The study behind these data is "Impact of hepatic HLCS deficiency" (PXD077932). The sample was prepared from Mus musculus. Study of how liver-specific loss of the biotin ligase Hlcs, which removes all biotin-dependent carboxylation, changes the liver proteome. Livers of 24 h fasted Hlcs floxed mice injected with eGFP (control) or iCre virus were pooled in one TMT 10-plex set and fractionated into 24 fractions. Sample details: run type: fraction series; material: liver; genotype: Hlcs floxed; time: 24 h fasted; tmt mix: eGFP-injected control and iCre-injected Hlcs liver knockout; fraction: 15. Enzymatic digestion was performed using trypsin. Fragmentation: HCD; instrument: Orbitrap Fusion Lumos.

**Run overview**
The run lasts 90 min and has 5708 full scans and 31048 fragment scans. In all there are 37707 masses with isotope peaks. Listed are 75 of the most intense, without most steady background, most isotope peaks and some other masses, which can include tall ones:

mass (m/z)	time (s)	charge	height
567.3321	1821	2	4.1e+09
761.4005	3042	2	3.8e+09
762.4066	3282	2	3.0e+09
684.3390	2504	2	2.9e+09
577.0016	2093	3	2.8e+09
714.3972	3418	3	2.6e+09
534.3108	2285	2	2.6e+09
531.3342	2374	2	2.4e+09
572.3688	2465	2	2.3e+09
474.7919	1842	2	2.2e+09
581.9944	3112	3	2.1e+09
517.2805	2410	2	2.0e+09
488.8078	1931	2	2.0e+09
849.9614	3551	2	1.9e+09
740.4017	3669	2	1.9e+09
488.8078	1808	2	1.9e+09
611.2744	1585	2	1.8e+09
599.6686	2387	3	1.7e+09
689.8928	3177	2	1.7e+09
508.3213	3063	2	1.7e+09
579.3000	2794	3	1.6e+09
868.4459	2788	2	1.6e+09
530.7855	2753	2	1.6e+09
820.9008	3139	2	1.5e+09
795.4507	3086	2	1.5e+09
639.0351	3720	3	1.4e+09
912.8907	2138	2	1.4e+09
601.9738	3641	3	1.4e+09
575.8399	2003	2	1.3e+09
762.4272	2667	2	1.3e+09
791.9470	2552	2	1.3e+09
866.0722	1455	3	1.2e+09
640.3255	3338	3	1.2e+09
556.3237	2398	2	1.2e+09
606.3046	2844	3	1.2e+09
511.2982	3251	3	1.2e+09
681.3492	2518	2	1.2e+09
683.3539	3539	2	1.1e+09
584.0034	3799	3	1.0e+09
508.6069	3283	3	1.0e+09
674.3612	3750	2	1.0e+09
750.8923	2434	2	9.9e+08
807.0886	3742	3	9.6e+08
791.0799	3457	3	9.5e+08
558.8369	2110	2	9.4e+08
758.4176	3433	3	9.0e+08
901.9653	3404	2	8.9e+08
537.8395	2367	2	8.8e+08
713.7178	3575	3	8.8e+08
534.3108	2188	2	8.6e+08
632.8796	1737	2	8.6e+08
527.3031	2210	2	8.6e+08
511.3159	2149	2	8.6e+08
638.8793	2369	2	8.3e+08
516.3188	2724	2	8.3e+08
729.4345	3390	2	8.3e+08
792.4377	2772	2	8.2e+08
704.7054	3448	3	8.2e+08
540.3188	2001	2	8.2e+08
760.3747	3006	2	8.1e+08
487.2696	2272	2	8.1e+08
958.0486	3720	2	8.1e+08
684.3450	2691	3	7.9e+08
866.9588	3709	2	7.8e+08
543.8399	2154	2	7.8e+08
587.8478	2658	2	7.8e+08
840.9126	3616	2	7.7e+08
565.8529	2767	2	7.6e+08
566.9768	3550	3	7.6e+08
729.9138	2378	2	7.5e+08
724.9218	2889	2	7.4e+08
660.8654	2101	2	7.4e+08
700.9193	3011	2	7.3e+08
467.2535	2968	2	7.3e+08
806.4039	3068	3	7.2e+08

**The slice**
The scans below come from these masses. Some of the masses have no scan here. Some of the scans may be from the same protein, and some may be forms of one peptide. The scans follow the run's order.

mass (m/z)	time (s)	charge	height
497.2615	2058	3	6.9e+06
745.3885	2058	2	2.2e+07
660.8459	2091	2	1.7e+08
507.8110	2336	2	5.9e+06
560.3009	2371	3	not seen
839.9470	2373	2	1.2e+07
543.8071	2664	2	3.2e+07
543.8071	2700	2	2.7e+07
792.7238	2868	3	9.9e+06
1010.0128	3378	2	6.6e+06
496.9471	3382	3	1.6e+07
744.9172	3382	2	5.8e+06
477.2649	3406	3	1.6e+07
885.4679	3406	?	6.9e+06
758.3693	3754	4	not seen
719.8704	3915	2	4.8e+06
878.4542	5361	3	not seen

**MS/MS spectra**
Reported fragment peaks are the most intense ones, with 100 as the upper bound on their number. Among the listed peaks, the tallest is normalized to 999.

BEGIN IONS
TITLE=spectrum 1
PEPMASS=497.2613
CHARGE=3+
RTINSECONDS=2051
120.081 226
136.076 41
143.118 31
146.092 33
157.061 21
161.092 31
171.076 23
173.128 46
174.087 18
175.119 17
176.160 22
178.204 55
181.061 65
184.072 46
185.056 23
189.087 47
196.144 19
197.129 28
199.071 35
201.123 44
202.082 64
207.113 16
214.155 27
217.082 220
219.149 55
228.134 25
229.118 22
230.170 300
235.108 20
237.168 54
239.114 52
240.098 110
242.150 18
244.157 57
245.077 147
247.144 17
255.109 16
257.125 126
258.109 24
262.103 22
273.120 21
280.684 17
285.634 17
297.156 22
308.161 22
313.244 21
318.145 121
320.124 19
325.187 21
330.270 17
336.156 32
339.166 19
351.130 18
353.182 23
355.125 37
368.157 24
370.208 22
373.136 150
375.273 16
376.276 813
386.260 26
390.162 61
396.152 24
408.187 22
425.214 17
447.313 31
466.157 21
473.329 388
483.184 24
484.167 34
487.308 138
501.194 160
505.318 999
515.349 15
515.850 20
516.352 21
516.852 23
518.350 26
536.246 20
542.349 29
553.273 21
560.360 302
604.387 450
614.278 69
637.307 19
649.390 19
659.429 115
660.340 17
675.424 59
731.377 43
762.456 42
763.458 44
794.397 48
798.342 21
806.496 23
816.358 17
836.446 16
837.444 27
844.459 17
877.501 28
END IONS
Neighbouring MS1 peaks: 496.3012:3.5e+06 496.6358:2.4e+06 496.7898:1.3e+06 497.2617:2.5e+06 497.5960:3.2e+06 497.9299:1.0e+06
Interpreted peaks:
- int. NS-CO, 174.087
- int. NS-H2O, 184.072
- int. VE-CO, 201.123
- int. NS, 202.082
- int. QI-CO, 214.155
- a2, 217.082
- int. IN, 228.134
- int. VE, 229.118
- tag ion, 230.170
- int. EQ-H2O, 240.098
- int. QI, 242.150
- y2-H2O++, 244.157
- b2, 245.077
- int. NSA-H2O, 255.109
- int. QQ, 257.125
- int. EQ, 258.109
- int. NSA, 273.120
- b3-H2O, 355.125
- int. QQI, 370.208
- b3, 373.136
- y1, 376.276
- b4-H2O, 483.184
- b4-NH3, 484.167
- y2-H2O, 487.308
- b4, 501.194
- y2, 505.318
- y3, 604.387
- b5, 614.278
- y4, 675.424
- y5, 762.456
Peptide call: DEQQINSAVEK(+229.16) 0.99

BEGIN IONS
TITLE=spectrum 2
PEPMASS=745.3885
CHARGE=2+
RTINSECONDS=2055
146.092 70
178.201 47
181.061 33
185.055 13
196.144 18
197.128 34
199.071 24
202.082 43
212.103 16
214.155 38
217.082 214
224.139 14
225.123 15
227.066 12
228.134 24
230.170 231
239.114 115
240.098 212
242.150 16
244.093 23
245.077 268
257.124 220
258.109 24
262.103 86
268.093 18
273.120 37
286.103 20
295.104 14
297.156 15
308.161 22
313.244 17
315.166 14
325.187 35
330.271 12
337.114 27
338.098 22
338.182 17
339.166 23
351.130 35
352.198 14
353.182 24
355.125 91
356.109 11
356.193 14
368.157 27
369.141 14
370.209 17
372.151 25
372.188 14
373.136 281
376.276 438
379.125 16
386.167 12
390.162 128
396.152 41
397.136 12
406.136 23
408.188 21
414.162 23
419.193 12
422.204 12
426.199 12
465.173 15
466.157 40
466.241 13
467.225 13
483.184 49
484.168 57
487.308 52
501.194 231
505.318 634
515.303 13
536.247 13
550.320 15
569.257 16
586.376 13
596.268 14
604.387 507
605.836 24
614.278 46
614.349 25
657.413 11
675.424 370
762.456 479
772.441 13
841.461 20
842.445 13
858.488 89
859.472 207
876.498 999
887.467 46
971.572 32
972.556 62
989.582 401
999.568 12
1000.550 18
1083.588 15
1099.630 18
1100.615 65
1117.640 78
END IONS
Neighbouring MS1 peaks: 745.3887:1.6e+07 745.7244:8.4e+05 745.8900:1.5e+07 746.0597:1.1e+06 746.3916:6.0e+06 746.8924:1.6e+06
The same neutral mass as scan 1, at another charge and at about the same time. The peaks in common include scan 1's b3, b4, b5, y1, y2, y3, y4 and y5.
Interpreted peaks:
- int. NS, 202.082
- int. QI-CO, 214.155
- a2, 217.082
- b2-H2O, 227.066
- int. IN, 228.134
- tag ion, 230.170
- int. EQ-H2O, 240.098
- int. QI, 242.150
- b2, 245.077
- int. QQ, 257.124
- int. EQ, 258.109
- int. NSA, 273.120
- int. INS-H2O, 297.156
- int. INS, 315.166
- b3-H2O, 355.125
- b3-NH3, 356.109
- int. QIN, 356.193
- int. EQQ-H2O, 368.157
- int. QQI, 370.209
- int. NSAV, 372.188
- b3, 373.136
- y1, 376.276
- int. EQQ, 386.167
- b4-H2O, 483.184
- b4-NH3, 484.168
- y2-H2O, 487.308
- b4, 501.194
- y2, 505.318
- y8-H2O++, 550.320
- y3-H2O, 586.376
- b5-H2O, 596.268
- y3, 604.387
- b5, 614.278
- y9-H2O++, 614.349
- y4-H2O, 657.413
- y4, 675.424
- y5, 762.456
- y6-H2O, 858.488
- y6-NH3, 859.472
- y6, 876.498
- y7-H2O, 971.572
- y7-NH3, 972.556
- y7, 989.582
- y8-H2O, 1099.630
- y8-NH3, 1100.615
- y8, 1117.640
Peptide call: DEQQINSAVEK(+229.16) 0.99

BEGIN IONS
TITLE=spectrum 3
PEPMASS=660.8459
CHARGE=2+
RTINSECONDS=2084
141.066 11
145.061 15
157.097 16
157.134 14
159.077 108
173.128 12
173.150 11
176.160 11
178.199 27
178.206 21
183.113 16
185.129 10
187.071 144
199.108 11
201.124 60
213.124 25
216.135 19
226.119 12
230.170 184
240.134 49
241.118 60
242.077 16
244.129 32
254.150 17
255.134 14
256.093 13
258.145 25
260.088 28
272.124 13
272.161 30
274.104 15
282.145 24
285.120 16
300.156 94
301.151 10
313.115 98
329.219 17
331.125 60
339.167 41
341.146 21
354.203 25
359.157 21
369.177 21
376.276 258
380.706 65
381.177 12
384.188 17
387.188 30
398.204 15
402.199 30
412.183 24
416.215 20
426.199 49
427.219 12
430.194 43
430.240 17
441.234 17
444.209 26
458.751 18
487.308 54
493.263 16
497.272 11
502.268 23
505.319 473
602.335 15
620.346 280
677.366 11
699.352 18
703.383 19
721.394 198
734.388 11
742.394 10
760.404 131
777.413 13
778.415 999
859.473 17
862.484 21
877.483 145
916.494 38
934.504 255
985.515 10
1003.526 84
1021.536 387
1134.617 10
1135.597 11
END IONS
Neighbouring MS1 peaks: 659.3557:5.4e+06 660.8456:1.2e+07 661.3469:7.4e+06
Interpreted peaks:
- int. SG, 145.061
- int. GV, 157.097
- int. AI-CO, 157.134
- a2, 159.077
- int. IS-CO, 173.128
- int. IS-H2O, 183.113
- int. AI, 185.129
- b2, 187.071
- int. IS, 201.124
- int. SGV-H2O, 226.119
- tag ion, 230.170
- int. ISG-H2O, 240.134
- int. SGV, 244.129
- int. GTD-H2O, 256.093
- int. ISG, 258.145
- a3, 272.161
- int. GTD, 274.104
- b3-H2O, 282.145
- b3, 300.156
- int. SGVG, 301.151
- b4-H2O, 369.177
- y1, 376.276
- y5-H2O++, 380.706
- b4, 387.188
- a5, 416.215
- b5-H2O, 426.199
- y6-H2O++, 430.240
- b5, 444.209
- y7-H2O++, 458.751
- y2-H2O, 487.308
- y8-H2O++, 502.268
- y2, 505.319
- y3-H2O, 602.335
- y3, 620.346
- y4-H2O, 703.383
- y4, 721.394
- y5-H2O, 760.404
- y5, 778.415
- y6-H2O, 859.473
- y6, 877.483
- y7-H2O, 916.494
- y7, 934.504
- y8-H2O, 1003.526
- y8, 1021.536
- y9, 1134.617
Peptide call: DAISGVGTDEK(+229.16) 0.99

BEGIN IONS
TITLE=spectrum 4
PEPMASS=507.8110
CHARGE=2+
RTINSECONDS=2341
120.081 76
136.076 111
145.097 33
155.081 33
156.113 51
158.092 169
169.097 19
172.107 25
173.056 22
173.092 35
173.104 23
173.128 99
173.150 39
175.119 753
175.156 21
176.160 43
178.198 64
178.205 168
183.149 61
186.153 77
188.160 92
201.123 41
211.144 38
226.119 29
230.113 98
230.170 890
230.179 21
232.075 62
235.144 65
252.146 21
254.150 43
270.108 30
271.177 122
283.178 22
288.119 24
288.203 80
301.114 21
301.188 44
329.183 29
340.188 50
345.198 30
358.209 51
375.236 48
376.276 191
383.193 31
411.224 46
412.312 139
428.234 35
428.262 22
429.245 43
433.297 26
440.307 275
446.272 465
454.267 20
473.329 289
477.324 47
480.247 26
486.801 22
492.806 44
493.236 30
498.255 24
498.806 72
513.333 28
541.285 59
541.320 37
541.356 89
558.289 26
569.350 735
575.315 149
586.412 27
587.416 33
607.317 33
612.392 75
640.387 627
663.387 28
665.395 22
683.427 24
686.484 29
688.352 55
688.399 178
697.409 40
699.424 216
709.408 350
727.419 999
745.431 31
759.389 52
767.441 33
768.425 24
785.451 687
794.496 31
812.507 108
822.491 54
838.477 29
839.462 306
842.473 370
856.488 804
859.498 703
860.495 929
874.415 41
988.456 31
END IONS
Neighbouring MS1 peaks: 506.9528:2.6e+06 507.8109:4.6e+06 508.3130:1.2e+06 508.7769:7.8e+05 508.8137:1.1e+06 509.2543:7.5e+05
Interpreted peaks:
- y1-NH3, 158.092
- y1, 175.119
- tag ion, 230.170
- int. EAS-H2O, 270.108
- y2-NH3, 271.177
- int. EAS, 288.119
- y2, 288.203
- y3-NH3, 358.209
- y3, 375.236
- a2, 412.312
- y4-H2O, 428.262
- y4-NH3, 429.245
- b2, 440.307
- y4, 446.272
- precursor-H2O++, 498.806
- a3, 541.356
- y5-NH3, 558.289
- b3, 569.350
- y5, 575.315
- a4, 612.392
- b4, 640.387
- y6, 688.399
- a5, 699.424
- b5-H2O, 709.408
- b5, 727.419
- b6-H2O, 822.491
Peptide call: (+229.16)-PIEASIR 0.99

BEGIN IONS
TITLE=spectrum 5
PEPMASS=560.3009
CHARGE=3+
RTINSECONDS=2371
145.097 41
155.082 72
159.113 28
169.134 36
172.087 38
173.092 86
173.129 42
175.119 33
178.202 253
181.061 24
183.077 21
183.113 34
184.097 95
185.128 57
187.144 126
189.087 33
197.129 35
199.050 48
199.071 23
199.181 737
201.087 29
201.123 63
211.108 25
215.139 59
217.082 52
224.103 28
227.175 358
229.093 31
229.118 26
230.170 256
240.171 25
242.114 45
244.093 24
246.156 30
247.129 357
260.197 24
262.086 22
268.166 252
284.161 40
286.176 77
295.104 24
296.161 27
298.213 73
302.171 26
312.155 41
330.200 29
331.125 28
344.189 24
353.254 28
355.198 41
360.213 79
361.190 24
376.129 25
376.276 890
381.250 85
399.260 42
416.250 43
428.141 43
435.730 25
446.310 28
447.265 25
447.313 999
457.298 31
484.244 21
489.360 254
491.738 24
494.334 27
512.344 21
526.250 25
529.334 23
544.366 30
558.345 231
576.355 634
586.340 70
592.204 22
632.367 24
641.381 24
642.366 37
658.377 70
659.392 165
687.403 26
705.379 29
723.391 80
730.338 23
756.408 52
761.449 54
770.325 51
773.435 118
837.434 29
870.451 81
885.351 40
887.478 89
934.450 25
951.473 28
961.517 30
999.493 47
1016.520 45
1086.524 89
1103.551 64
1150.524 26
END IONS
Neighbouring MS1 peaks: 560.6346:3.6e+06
Interpreted peaks:
- int. AT-CO, 145.097
- int. AT-H2O, 155.082
- int. AT, 173.092
- int. LS-CO, 173.129
- int. EA-H2O, 183.077
- int. LS-H2O, 183.113
- int. LA, 185.128
- int. TL-CO, 187.144
- int. SE-CO, 189.087
- int. TL-H2O, 197.129
- int. SE-H2O, 199.071
- a2, 199.181
- int. EA, 201.087
- int. LS, 201.123
- int. TL, 215.139
- int. SE, 217.082
- b2, 227.175
- int. NN, 229.093
- tag ion, 230.170
- int. EN, 244.093
- int. NM(+15.99), 262.086
- int. LAT-H2O, 268.166
- int. TLS-H2O, 284.161
- int. LAT, 286.176
- b3, 298.213
- int. TLS, 302.171
- int. SEN, 331.125
- int. NNM(+15.99), 376.129
- y1, 376.276
- b4-H2O, 381.250
- b4, 399.260
- y2, 447.313
- b5-H2O, 494.334
- b5, 512.344
- y3-H2O, 558.345
- y3, 576.355
- y4-CH4SO, 659.392
- y4-H2O, 705.379
- y4, 723.391
- y5-CH4SO, 773.435
- y5, 837.434
- y6-CH4SO, 887.478
- y6-NH3, 934.450
- y6, 951.473
- y7-CH4SO, 1016.520
- b10-NH3, 1086.524
- y8-CH4SO, 1103.551
- y8-NH3, 1150.524
Peptide call: ILATLSENNM(+15.99)EAK(+229.16) 0.99

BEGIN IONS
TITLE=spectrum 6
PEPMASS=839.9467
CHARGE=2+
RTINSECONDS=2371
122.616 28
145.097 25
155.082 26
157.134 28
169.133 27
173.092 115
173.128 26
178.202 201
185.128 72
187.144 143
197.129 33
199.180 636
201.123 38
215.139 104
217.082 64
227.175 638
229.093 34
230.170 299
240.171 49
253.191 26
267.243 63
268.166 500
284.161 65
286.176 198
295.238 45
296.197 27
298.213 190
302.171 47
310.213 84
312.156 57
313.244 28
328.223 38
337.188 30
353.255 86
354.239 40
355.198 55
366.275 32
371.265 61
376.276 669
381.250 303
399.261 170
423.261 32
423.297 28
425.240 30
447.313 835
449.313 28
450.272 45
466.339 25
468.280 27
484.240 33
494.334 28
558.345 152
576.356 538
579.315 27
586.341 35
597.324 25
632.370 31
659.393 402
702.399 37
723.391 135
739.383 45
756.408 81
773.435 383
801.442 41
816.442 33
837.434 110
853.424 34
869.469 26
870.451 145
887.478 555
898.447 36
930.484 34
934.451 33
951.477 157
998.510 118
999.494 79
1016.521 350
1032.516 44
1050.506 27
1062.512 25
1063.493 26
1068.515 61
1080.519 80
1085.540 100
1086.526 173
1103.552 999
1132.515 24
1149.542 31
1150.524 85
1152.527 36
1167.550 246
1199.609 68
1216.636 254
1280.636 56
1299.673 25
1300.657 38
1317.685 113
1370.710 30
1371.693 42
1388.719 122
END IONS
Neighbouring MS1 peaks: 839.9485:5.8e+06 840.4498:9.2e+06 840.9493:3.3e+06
Same neutral mass as scan 5, in a different charge state and at about the same time. Recurring here: that scan's b3, b4, y1, y2, y3, y4, y5 and y6.
Interpreted peaks:
- int. AT-CO, 145.097
- int. AT-H2O, 155.082
- int. LA-CO, 157.134
- int. AT, 173.092
- int. LS-CO, 173.128
- int. LA, 185.128
- int. TL-CO, 187.144
- int. TL-H2O, 197.129
- a2, 199.180
- int. LS, 201.123
- int. TL, 215.139
- int. SE, 217.082
- b2, 227.175
- int. NN, 229.093
- tag ion, 230.170
- int. LAT-H2O, 268.166
- int. TLS-H2O, 284.161
- int. LAT, 286.176
- b3, 298.213
- int. TLS, 302.171
- a4, 371.265
- y1, 376.276
- b4-H2O, 381.250
- b4, 399.261
- y2, 447.313
- b5-H2O, 494.334
- y3-H2O, 558.345
- y3, 576.356
- y4-CH4SO, 659.393
- y4, 723.391
- y5-CH4SO, 773.435
- y5, 837.434
- y6-CH4SO, 887.478
- y6-NH3, 934.451
- y6, 951.477
- y7-CH4SO, 1016.521
- y7-H2O, 1062.512
- y7-NH3, 1063.493
- y7, 1080.519
- b10-H2O, 1085.540
- y8-CH4SO, 1103.552
- y8-H2O, 1149.542
- y8-NH3, 1150.524
- y8, 1167.550
- y9-CH4SO, 1216.636
- y9, 1280.636
- y10-CH4SO, 1317.685
- y11-CH4SO, 1388.719
Peptide call: ILATLSENNM(+15.99)EAK(+229.16) 0.99

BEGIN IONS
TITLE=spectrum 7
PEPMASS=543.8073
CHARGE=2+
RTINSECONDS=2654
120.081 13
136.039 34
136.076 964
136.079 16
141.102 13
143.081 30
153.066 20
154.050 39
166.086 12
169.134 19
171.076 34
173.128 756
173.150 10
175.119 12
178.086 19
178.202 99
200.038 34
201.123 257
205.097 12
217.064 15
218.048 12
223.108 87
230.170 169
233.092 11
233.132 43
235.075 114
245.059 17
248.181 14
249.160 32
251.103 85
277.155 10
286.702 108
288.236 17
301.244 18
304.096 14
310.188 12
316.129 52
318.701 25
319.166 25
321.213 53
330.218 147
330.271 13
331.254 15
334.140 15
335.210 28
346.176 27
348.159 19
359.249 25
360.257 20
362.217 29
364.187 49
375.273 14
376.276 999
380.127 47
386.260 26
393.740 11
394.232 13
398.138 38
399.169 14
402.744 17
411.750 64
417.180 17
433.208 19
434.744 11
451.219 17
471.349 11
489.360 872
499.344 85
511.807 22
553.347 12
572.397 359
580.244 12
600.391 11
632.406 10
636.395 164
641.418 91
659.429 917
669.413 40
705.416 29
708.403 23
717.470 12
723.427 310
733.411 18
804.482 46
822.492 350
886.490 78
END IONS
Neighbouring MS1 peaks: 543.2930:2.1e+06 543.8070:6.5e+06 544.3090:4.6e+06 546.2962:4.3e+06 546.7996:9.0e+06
Interpreted peaks:
- immonium Y, 136.076
- a2, 173.128
- b2, 201.123
- int. SM(+15.99)-H2O, 217.064
- int. YS-CO, 223.108
- tag ion, 230.170
- int. YS-H2O, 233.092
- int. SM(+15.99), 235.075
- int. LY-CO, 249.160
- int. YS, 251.103
- int. LY, 277.155
- y4-CH4SO++, 330.218
- b3-H2O, 346.176
- int. SM(+15.99)I, 348.159
- y1-NH3, 359.249
- y4++, 362.217
- b3, 364.187
- y1, 376.276
- int. YSM(+15.99)-H2O, 380.127
- int. YSM(+15.99), 398.138
- b4-H2O, 433.208
- y5-H2O++, 434.744
- b4, 451.219
- y2-H2O, 471.349
- y2, 489.360
- precursor-CH4SO++, 511.807
- y3-CH4SO, 572.397
- b5-H2O, 580.244
- y3, 636.395
- y4-CH4SO, 659.429
- y4-H2O, 705.416
- y4, 723.427
- y5-CH4SO, 822.492
- y5, 886.490
Peptide call: SLYSM(+15.99)IK(+229.16) 0.99

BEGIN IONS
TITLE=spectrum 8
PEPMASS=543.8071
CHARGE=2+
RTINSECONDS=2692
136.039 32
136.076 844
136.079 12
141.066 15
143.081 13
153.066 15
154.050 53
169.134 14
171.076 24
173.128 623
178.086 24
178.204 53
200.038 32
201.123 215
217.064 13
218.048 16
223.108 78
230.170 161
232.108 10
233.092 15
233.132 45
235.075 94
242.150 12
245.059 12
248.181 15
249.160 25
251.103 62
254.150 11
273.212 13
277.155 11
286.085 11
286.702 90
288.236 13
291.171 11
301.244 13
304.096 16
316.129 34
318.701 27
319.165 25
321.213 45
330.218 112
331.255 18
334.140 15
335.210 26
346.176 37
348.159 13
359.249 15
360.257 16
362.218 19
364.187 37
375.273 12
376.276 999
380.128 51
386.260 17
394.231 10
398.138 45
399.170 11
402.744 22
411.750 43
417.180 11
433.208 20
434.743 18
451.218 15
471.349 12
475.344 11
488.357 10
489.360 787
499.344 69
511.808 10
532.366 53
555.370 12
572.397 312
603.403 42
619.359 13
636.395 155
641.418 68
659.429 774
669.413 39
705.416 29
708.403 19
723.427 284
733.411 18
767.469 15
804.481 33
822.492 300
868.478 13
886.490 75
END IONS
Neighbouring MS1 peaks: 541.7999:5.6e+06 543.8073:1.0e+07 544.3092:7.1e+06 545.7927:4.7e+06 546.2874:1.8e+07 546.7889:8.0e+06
The same precursor as scan 7. The peaks in common include scan 7's b3, b4, y1, y2, y3, y4, y4++ and y5.
Interpreted peaks:
- immonium Y, 136.076
- a2, 173.128
- b2, 201.123
- int. SM(+15.99)-H2O, 217.064
- int. YS-CO, 223.108
- tag ion, 230.170
- int. YS-H2O, 233.092
- int. SM(+15.99), 235.075
- int. LY-CO, 249.160
- int. YS, 251.103
- int. LY, 277.155
- y4-CH4SO++, 330.218
- b3-H2O, 346.176
- int. SM(+15.99)I, 348.159
- y1-NH3, 359.249
- y4++, 362.218
- b3, 364.187
- y1, 376.276
- int. YSM(+15.99)-H2O, 380.128
- int. YSM(+15.99), 398.138
- b4-H2O, 433.208
- y5-H2O++, 434.743
- b4, 451.218
- y2-H2O, 471.349
- y2, 489.360
- precursor-CH4SO++, 511.808
- y3-CH4SO, 572.397
- y3, 636.395
- y4-CH4SO, 659.429
- y4-H2O, 705.416
- y4, 723.427
- y5-CH4SO, 822.492
- y5-H2O, 868.478
- y5, 886.490
Peptide call: SLYSM(+15.99)IK(+229.16) 0.98

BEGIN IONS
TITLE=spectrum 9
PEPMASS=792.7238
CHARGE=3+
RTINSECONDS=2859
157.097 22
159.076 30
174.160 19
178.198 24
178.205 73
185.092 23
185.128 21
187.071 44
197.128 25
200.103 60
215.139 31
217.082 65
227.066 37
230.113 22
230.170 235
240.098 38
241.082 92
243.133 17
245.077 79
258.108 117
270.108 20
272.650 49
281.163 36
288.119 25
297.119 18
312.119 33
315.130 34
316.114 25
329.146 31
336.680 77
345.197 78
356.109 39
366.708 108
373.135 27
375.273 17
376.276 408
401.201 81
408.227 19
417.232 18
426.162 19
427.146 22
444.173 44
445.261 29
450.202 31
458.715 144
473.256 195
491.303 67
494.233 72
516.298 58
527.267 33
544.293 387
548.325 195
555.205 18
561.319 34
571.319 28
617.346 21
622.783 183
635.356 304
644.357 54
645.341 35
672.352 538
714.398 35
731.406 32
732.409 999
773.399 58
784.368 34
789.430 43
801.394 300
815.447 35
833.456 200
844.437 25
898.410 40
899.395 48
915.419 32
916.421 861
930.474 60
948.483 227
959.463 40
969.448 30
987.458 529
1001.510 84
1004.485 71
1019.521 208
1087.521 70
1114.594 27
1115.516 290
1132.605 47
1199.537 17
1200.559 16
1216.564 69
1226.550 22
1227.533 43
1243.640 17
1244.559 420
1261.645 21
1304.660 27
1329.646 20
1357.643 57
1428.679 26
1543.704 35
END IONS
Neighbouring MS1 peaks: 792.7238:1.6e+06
Interpreted peaks:
- int. PS-CO, 157.097
- int. DA-CO, 159.076
- int. PS, 185.092
- int. IA, 185.128
- int. DA, 187.071
- int. QA, 200.103
- int. EI-CO, 215.139
- int. DT, 217.082
- int. ED-H2O, 227.066
- int. QE-CO, 230.113
- tag ion, 230.170
- int. QE-H2O, 240.098
- int. EI, 243.133
- int. ED, 245.077
- int. QE, 258.108
- int. ADT-H2O, 270.108
- int. ADT, 288.119
- int. DAQ, 315.130
- int. EDA, 316.114
- int. AQE, 329.146
- b1, 345.197
- y5++, 366.708
- int. QED, 373.135
- y1, 376.276
- int. IADT, 401.201
- y6-H2O++, 408.227
- y6++, 417.232
- int. AQED, 444.173
- a2, 445.261
- b2, 473.256
- y2, 491.303
- a3, 516.298
- b3-NH3, 527.267
- b3, 544.293
- y3, 548.325
- y4-H2O, 617.346
- y4, 635.356
- a4, 644.357
- b4, 672.352
- y5-H2O, 714.398
- y5, 732.409
- a5, 773.399
- b5-NH3, 784.368
- b5, 801.394
- y6-H2O, 815.447
- y6, 833.456
- b6-H2O, 898.410
- b6-NH3, 899.395
- b6, 916.421
- y7-H2O, 930.474
- y7, 948.483
- a7, 959.463
- b7-H2O, 969.448
- b7, 987.458
- y8-H2O, 1001.510
- y8, 1019.521
- a8, 1087.521
- y9-H2O, 1114.594
- b8, 1115.516
- y9, 1132.605
- a9, 1216.564
- b9-H2O, 1226.550
- b9-NH3, 1227.533
- y10-H2O, 1243.640
- b9, 1244.559
- y10, 1261.645
- a10, 1329.646
- b10, 1357.643
- b11, 1428.679
- b12, 1543.704
Peptide call: (+229.16)-DQAQEDAQEIADTPSGDK(+229.16) 0.99

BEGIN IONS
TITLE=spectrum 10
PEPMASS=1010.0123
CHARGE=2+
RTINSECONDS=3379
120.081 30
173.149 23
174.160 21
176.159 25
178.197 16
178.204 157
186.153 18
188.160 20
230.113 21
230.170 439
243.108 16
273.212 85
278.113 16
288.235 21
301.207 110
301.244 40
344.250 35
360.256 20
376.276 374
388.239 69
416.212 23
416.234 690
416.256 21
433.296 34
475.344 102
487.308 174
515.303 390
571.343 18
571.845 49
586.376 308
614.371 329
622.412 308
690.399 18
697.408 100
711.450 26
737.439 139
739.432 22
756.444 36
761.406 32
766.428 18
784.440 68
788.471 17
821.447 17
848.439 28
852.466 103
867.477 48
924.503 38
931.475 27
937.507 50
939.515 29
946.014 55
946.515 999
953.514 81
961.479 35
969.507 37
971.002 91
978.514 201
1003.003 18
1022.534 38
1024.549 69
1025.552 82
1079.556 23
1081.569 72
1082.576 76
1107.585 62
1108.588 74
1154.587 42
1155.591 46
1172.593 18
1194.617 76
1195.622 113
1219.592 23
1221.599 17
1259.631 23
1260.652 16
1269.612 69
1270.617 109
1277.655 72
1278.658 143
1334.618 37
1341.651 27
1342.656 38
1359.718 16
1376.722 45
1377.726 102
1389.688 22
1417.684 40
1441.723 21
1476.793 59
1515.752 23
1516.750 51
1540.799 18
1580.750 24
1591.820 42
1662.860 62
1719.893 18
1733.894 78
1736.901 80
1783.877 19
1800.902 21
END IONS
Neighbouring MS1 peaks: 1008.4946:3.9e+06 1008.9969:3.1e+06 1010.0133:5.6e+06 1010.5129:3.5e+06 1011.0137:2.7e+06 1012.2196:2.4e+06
Interpreted peaks:
- immonium F, 120.081
- tag ion, 230.170
- a1, 273.212
- b1, 301.207
- y1, 376.276
- a2, 388.239
- b2, 416.234
- y2, 475.344
- a3, 487.308
- b3, 515.303
- a4, 586.376
- b4, 614.371
- y3, 622.412
- b5-CH4SO, 697.408
- y4, 737.439
- b5, 761.406
- b6-CH4SO, 784.440
- b6, 848.439
- y5, 852.466
- b7-CH4SO, 931.475
- y6, 953.514
- y7, 1024.549
- y7 iso1, 1025.552
- y8-CH4SO, 1107.585
- y8-CH4SO iso1, 1108.588
- y9-CH4SO, 1194.617
- y10-CH4SO, 1341.651
- y10-CH4SO iso1, 1342.656
Peptide call: (+229.16)-ADVVM(+15.99)SM(+15.99)ATDDFVK(+229.16) 0.99

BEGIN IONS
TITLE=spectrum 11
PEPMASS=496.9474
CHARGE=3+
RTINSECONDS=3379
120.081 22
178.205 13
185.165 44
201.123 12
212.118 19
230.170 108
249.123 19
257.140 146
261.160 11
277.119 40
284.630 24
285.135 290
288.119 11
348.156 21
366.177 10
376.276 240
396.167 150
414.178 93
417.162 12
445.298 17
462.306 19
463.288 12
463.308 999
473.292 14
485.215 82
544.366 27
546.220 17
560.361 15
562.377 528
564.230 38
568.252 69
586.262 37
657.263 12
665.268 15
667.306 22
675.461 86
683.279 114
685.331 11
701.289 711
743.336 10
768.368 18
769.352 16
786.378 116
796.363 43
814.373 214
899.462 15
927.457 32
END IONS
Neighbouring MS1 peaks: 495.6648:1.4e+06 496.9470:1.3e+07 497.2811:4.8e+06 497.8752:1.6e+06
Interpreted peaks:
- immonium F, 120.081
- tag ion, 230.170
- int. FE-CO, 249.123
- a2, 257.140
- int. FE, 277.119
- b5-H2O++, 284.630
- b2, 285.135
- int. ATD, 288.119
- int. FEA, 348.156
- y1, 376.276
- b3-H2O, 396.167
- b3, 414.178
- int. EATD, 417.162
- y2-H2O, 445.298
- y2, 463.308
- b4, 485.215
- y3-H2O, 544.366
- y3, 562.377
- b5-H2O, 568.252
- b5, 586.262
- y4, 675.461
- b6-H2O, 683.279
- b6, 701.289
- a7, 786.378
- b7-H2O, 796.363
- b7, 814.373
- a8, 899.462
- b8, 927.457
Peptide call: HFEATDILVSK(+229.16) 0.99

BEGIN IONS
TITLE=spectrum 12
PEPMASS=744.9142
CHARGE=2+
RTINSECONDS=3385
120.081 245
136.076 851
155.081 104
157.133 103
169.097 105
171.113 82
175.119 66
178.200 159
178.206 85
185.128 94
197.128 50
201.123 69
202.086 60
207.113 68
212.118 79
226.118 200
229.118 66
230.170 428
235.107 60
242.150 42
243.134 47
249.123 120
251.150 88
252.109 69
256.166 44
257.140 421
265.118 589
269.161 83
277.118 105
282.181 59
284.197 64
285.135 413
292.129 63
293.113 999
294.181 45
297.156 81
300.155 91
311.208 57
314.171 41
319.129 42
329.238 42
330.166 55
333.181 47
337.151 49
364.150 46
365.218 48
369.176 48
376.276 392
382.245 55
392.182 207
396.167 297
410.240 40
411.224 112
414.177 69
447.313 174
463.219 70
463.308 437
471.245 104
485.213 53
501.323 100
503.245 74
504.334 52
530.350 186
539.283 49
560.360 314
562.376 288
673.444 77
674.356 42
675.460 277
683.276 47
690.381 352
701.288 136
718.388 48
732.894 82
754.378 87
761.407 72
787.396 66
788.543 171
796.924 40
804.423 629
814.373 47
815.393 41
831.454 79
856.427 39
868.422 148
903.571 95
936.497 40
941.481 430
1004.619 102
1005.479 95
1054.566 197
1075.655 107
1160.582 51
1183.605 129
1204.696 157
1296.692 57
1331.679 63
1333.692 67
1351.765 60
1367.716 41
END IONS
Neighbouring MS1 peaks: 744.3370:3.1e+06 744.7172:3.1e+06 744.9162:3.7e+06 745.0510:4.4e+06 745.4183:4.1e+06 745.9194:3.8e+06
Same neutral mass as scan 11, in a different charge state and at about the same time. Shared peaks include scan 11's b3, b4, b6, b7, y1, y2, y3 and y4.
Interpreted peaks:
- immonium F, 120.081
- tag ion, 230.170
- a2, 257.140
- b2, 285.135
- int. TDI, 330.166
- y1, 376.276
- b3-H2O, 396.167
- b3, 414.177
- y2, 463.308
- b4, 485.213
- y3, 562.376
- y4, 675.460
- b6-H2O, 683.276
- b6, 701.288
- y5, 788.543
- b7, 814.373
- y6, 903.571
- y7, 1004.619
- y8, 1075.655
- y9, 1204.696
- y10, 1351.765
Peptide call: HFEATDILVSK(+229.16) 0.99

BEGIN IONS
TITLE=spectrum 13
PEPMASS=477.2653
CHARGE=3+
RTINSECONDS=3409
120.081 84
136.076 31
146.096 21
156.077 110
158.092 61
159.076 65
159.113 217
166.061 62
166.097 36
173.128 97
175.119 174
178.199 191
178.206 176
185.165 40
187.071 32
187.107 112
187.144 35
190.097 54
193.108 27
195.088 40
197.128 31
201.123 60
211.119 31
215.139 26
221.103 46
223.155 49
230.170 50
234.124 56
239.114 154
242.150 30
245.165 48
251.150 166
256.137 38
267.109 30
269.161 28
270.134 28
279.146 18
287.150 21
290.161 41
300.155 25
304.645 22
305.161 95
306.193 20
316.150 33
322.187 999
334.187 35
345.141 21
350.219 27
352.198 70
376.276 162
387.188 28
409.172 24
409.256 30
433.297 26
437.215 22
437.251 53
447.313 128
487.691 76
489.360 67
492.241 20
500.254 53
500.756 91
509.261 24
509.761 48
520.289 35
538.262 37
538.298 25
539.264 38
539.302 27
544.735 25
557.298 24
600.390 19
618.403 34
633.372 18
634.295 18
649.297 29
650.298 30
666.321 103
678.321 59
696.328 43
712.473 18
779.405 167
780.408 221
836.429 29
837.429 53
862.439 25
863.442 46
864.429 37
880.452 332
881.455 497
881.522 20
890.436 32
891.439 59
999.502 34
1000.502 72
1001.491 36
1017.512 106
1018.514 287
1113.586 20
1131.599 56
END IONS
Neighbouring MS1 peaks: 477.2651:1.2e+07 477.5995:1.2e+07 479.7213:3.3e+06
Interpreted peaks:
- immonium F, 120.081
- y1-NH3, 158.092
- a2, 173.128
- y1, 175.119
- b2, 201.123
- y2-NH3, 305.161
- y2, 322.187
- int. IHT-H2O, 334.187
- int. QTD, 345.141
- int. VIH, 350.219
- int. IHT, 352.198
- y3, 437.215
- int. SVIH, 437.251
- y8-H2O++, 500.254
- y8++, 509.261
- y4, 538.262
- b6-H2O, 633.372
- y5-NH3, 649.297
- y5, 666.321
- y6, 779.405
- y7-H2O, 862.439
- y7, 880.452
- y8-H2O, 999.502
- y8, 1017.512
Peptide call: ISVIHTLQTDFR 0.99

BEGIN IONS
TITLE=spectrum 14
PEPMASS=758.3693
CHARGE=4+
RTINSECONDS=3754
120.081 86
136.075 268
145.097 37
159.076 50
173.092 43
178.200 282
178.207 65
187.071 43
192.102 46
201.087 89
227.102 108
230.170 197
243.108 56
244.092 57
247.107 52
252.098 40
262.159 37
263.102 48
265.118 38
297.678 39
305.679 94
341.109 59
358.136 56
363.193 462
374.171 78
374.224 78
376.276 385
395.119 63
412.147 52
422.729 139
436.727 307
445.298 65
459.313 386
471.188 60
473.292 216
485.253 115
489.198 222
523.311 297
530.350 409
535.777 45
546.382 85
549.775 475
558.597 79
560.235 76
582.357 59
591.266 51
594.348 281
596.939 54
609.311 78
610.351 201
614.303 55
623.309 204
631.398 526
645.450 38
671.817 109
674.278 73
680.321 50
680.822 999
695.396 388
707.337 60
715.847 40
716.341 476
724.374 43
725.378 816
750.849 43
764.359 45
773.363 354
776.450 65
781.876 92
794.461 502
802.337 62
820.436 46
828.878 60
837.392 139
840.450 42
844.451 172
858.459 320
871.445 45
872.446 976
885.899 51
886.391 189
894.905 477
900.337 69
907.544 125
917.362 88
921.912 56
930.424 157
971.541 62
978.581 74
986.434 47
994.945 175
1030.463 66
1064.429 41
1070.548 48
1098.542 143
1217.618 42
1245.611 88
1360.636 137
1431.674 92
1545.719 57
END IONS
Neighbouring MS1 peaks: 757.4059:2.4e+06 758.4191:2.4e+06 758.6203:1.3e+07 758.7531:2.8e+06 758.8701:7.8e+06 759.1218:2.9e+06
Interpreted peaks:
- immonium F, 120.081
- immonium Y, 136.075
- int. TA-CO, 145.097
- int. DA-CO, 159.076
- int. TA, 173.092
- int. DA, 187.071
- int. AE, 201.087
- int. PE, 227.102
- tag ion, 230.170
- int. NQ, 243.108
- int. QD, 244.092
- int. YT-H2O, 247.107
- y2++, 262.159
- int. DF, 263.102
- int. YT, 265.118
- y3++, 297.678
- b4++, 305.679
- int. NQD, 358.136
- b5++, 363.193
- int. FPE, 374.171
- b2, 374.224
- y1, 376.276
- b6++, 436.727
- a3, 445.298
- y2-CH4SO, 459.313
- b3, 473.292
- b7++, 485.253
- int. DFPE, 489.198
- y2, 523.311
- y3-CH4SO, 530.350
- b8++, 549.775
- int. PEFDA, 560.235
- a4, 582.357
- y3, 594.348
- b4, 610.351
- b9-H2O++, 614.303
- b9++, 623.309
- y4-CH4SO, 631.398
- b10-H2O++, 671.817
- int. PEFDAN, 674.278
- b10++, 680.822
- y4, 695.396
- b11-H2O++, 707.337
- b11++, 716.341
- b5, 725.378
- b12-H2O++, 764.359
- b12++, 773.363
- y5-CH4SO, 794.461
- b13-NH3++, 828.878
- b13++, 837.392
- y5-H2O, 840.450
- a6, 844.451
- y5, 858.459
- b6, 872.446
- b14-H2O++, 885.899
- b14-NH3++, 886.391
- b14++, 894.905
- y6-CH4SO, 907.544
- b15-NH3++, 921.912
- b15++, 930.424
- y6, 971.541
- y7-CH4SO, 978.581
- b16-NH3++, 986.434
- b16++, 994.945
- b17++, 1030.463
- a8, 1070.548
- b8, 1098.542
- a9, 1217.618
- b9, 1245.611
- b10, 1360.636
- b11, 1431.674
- b12, 1545.719
Peptide call: (+229.16)-GSVHDFPEFDANQDAEALYTAM(+15.99)K(+229.16) 0.99

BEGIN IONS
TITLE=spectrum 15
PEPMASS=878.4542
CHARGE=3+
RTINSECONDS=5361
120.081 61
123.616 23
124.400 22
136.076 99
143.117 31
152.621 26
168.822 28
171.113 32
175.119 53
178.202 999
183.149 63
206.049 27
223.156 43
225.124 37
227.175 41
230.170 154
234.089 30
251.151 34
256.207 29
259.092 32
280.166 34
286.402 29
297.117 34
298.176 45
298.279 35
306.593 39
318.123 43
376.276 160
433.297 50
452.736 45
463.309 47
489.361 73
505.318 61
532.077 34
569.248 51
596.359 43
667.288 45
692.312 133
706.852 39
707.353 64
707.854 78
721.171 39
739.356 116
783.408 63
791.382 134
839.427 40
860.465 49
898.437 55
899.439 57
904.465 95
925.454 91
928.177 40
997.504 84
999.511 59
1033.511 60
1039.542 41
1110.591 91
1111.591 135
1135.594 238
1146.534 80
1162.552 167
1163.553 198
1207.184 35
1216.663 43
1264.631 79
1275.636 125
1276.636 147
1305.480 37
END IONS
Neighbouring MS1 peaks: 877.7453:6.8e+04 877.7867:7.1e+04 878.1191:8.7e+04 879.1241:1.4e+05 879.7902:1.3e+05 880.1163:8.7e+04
Interpreted peaks: -
Peptide call: unidentified
Seems to contain ions of: (+229.16)-ESMDVLEELHILVDYDEK(+229.16) (3+), giving y1 376.276, y2 505.318, b4 692.312, y4 783.408, b5 791.382, y5 898.437, b6 904.465, y6 997.504, b7 1033.511, y7 1110.591, b8 1162.552, b9 1275.636

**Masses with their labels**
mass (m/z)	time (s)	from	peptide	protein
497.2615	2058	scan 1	DEQQINSAVEK(+229.16)	Hsdl2
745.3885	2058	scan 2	DEQQINSAVEK(+229.16)	Hsdl2
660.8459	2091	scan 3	DAISGVGTDEK(+229.16)	Anxa6
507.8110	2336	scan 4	(+229.16)-PIEASIR	Anxa6
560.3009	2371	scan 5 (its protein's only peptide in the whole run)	ILATLSENNM(+15.99)EAK(+229.16)	Mrpl46 (rests on one peptide)
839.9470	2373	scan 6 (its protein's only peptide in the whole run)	ILATLSENNM(+15.99)EAK(+229.16)	Mrpl46 (rests on one peptide)
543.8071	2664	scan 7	SLYSM(+15.99)IK(+229.16)	Anxa6 (or a close relative)
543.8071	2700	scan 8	SLYSM(+15.99)IK(+229.16)	Anxa6 (or a close relative)
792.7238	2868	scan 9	(+229.16)-DQAQEDAQEIADTPSGDK(+229.16)	a variant or close relative of Anxa6
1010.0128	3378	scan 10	(+229.16)-ADVVM(+15.99)SM(+15.99)ATDDFVK(+229.16)	Hsdl2
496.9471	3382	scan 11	HFEATDILVSK(+229.16)	Eif5b
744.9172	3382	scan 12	HFEATDILVSK(+229.16)	Eif5b
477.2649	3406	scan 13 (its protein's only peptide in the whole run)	ISVIHTLQTDFR	Spryd4 (rests on one peptide)
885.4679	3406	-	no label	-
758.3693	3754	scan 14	(+229.16)-GSVHDFPEFDANQDAEALYTAM(+15.99)K(+229.16)	Anxa6
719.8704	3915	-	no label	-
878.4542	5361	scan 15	no label	-

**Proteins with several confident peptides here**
- Scans 1, 2 and 10: 2 peptides of Hydroxysteroid dehydrogenase-like protein 2 (Hsdl2, Q2TPA8). These scans cover residues 77-87 and 437-450 of its 490 residues.
- Scans 3, 4, 7, 8, 9 and 14: 5 peptides of Annexin A6 (Anxa6, P14824) or of its close relatives.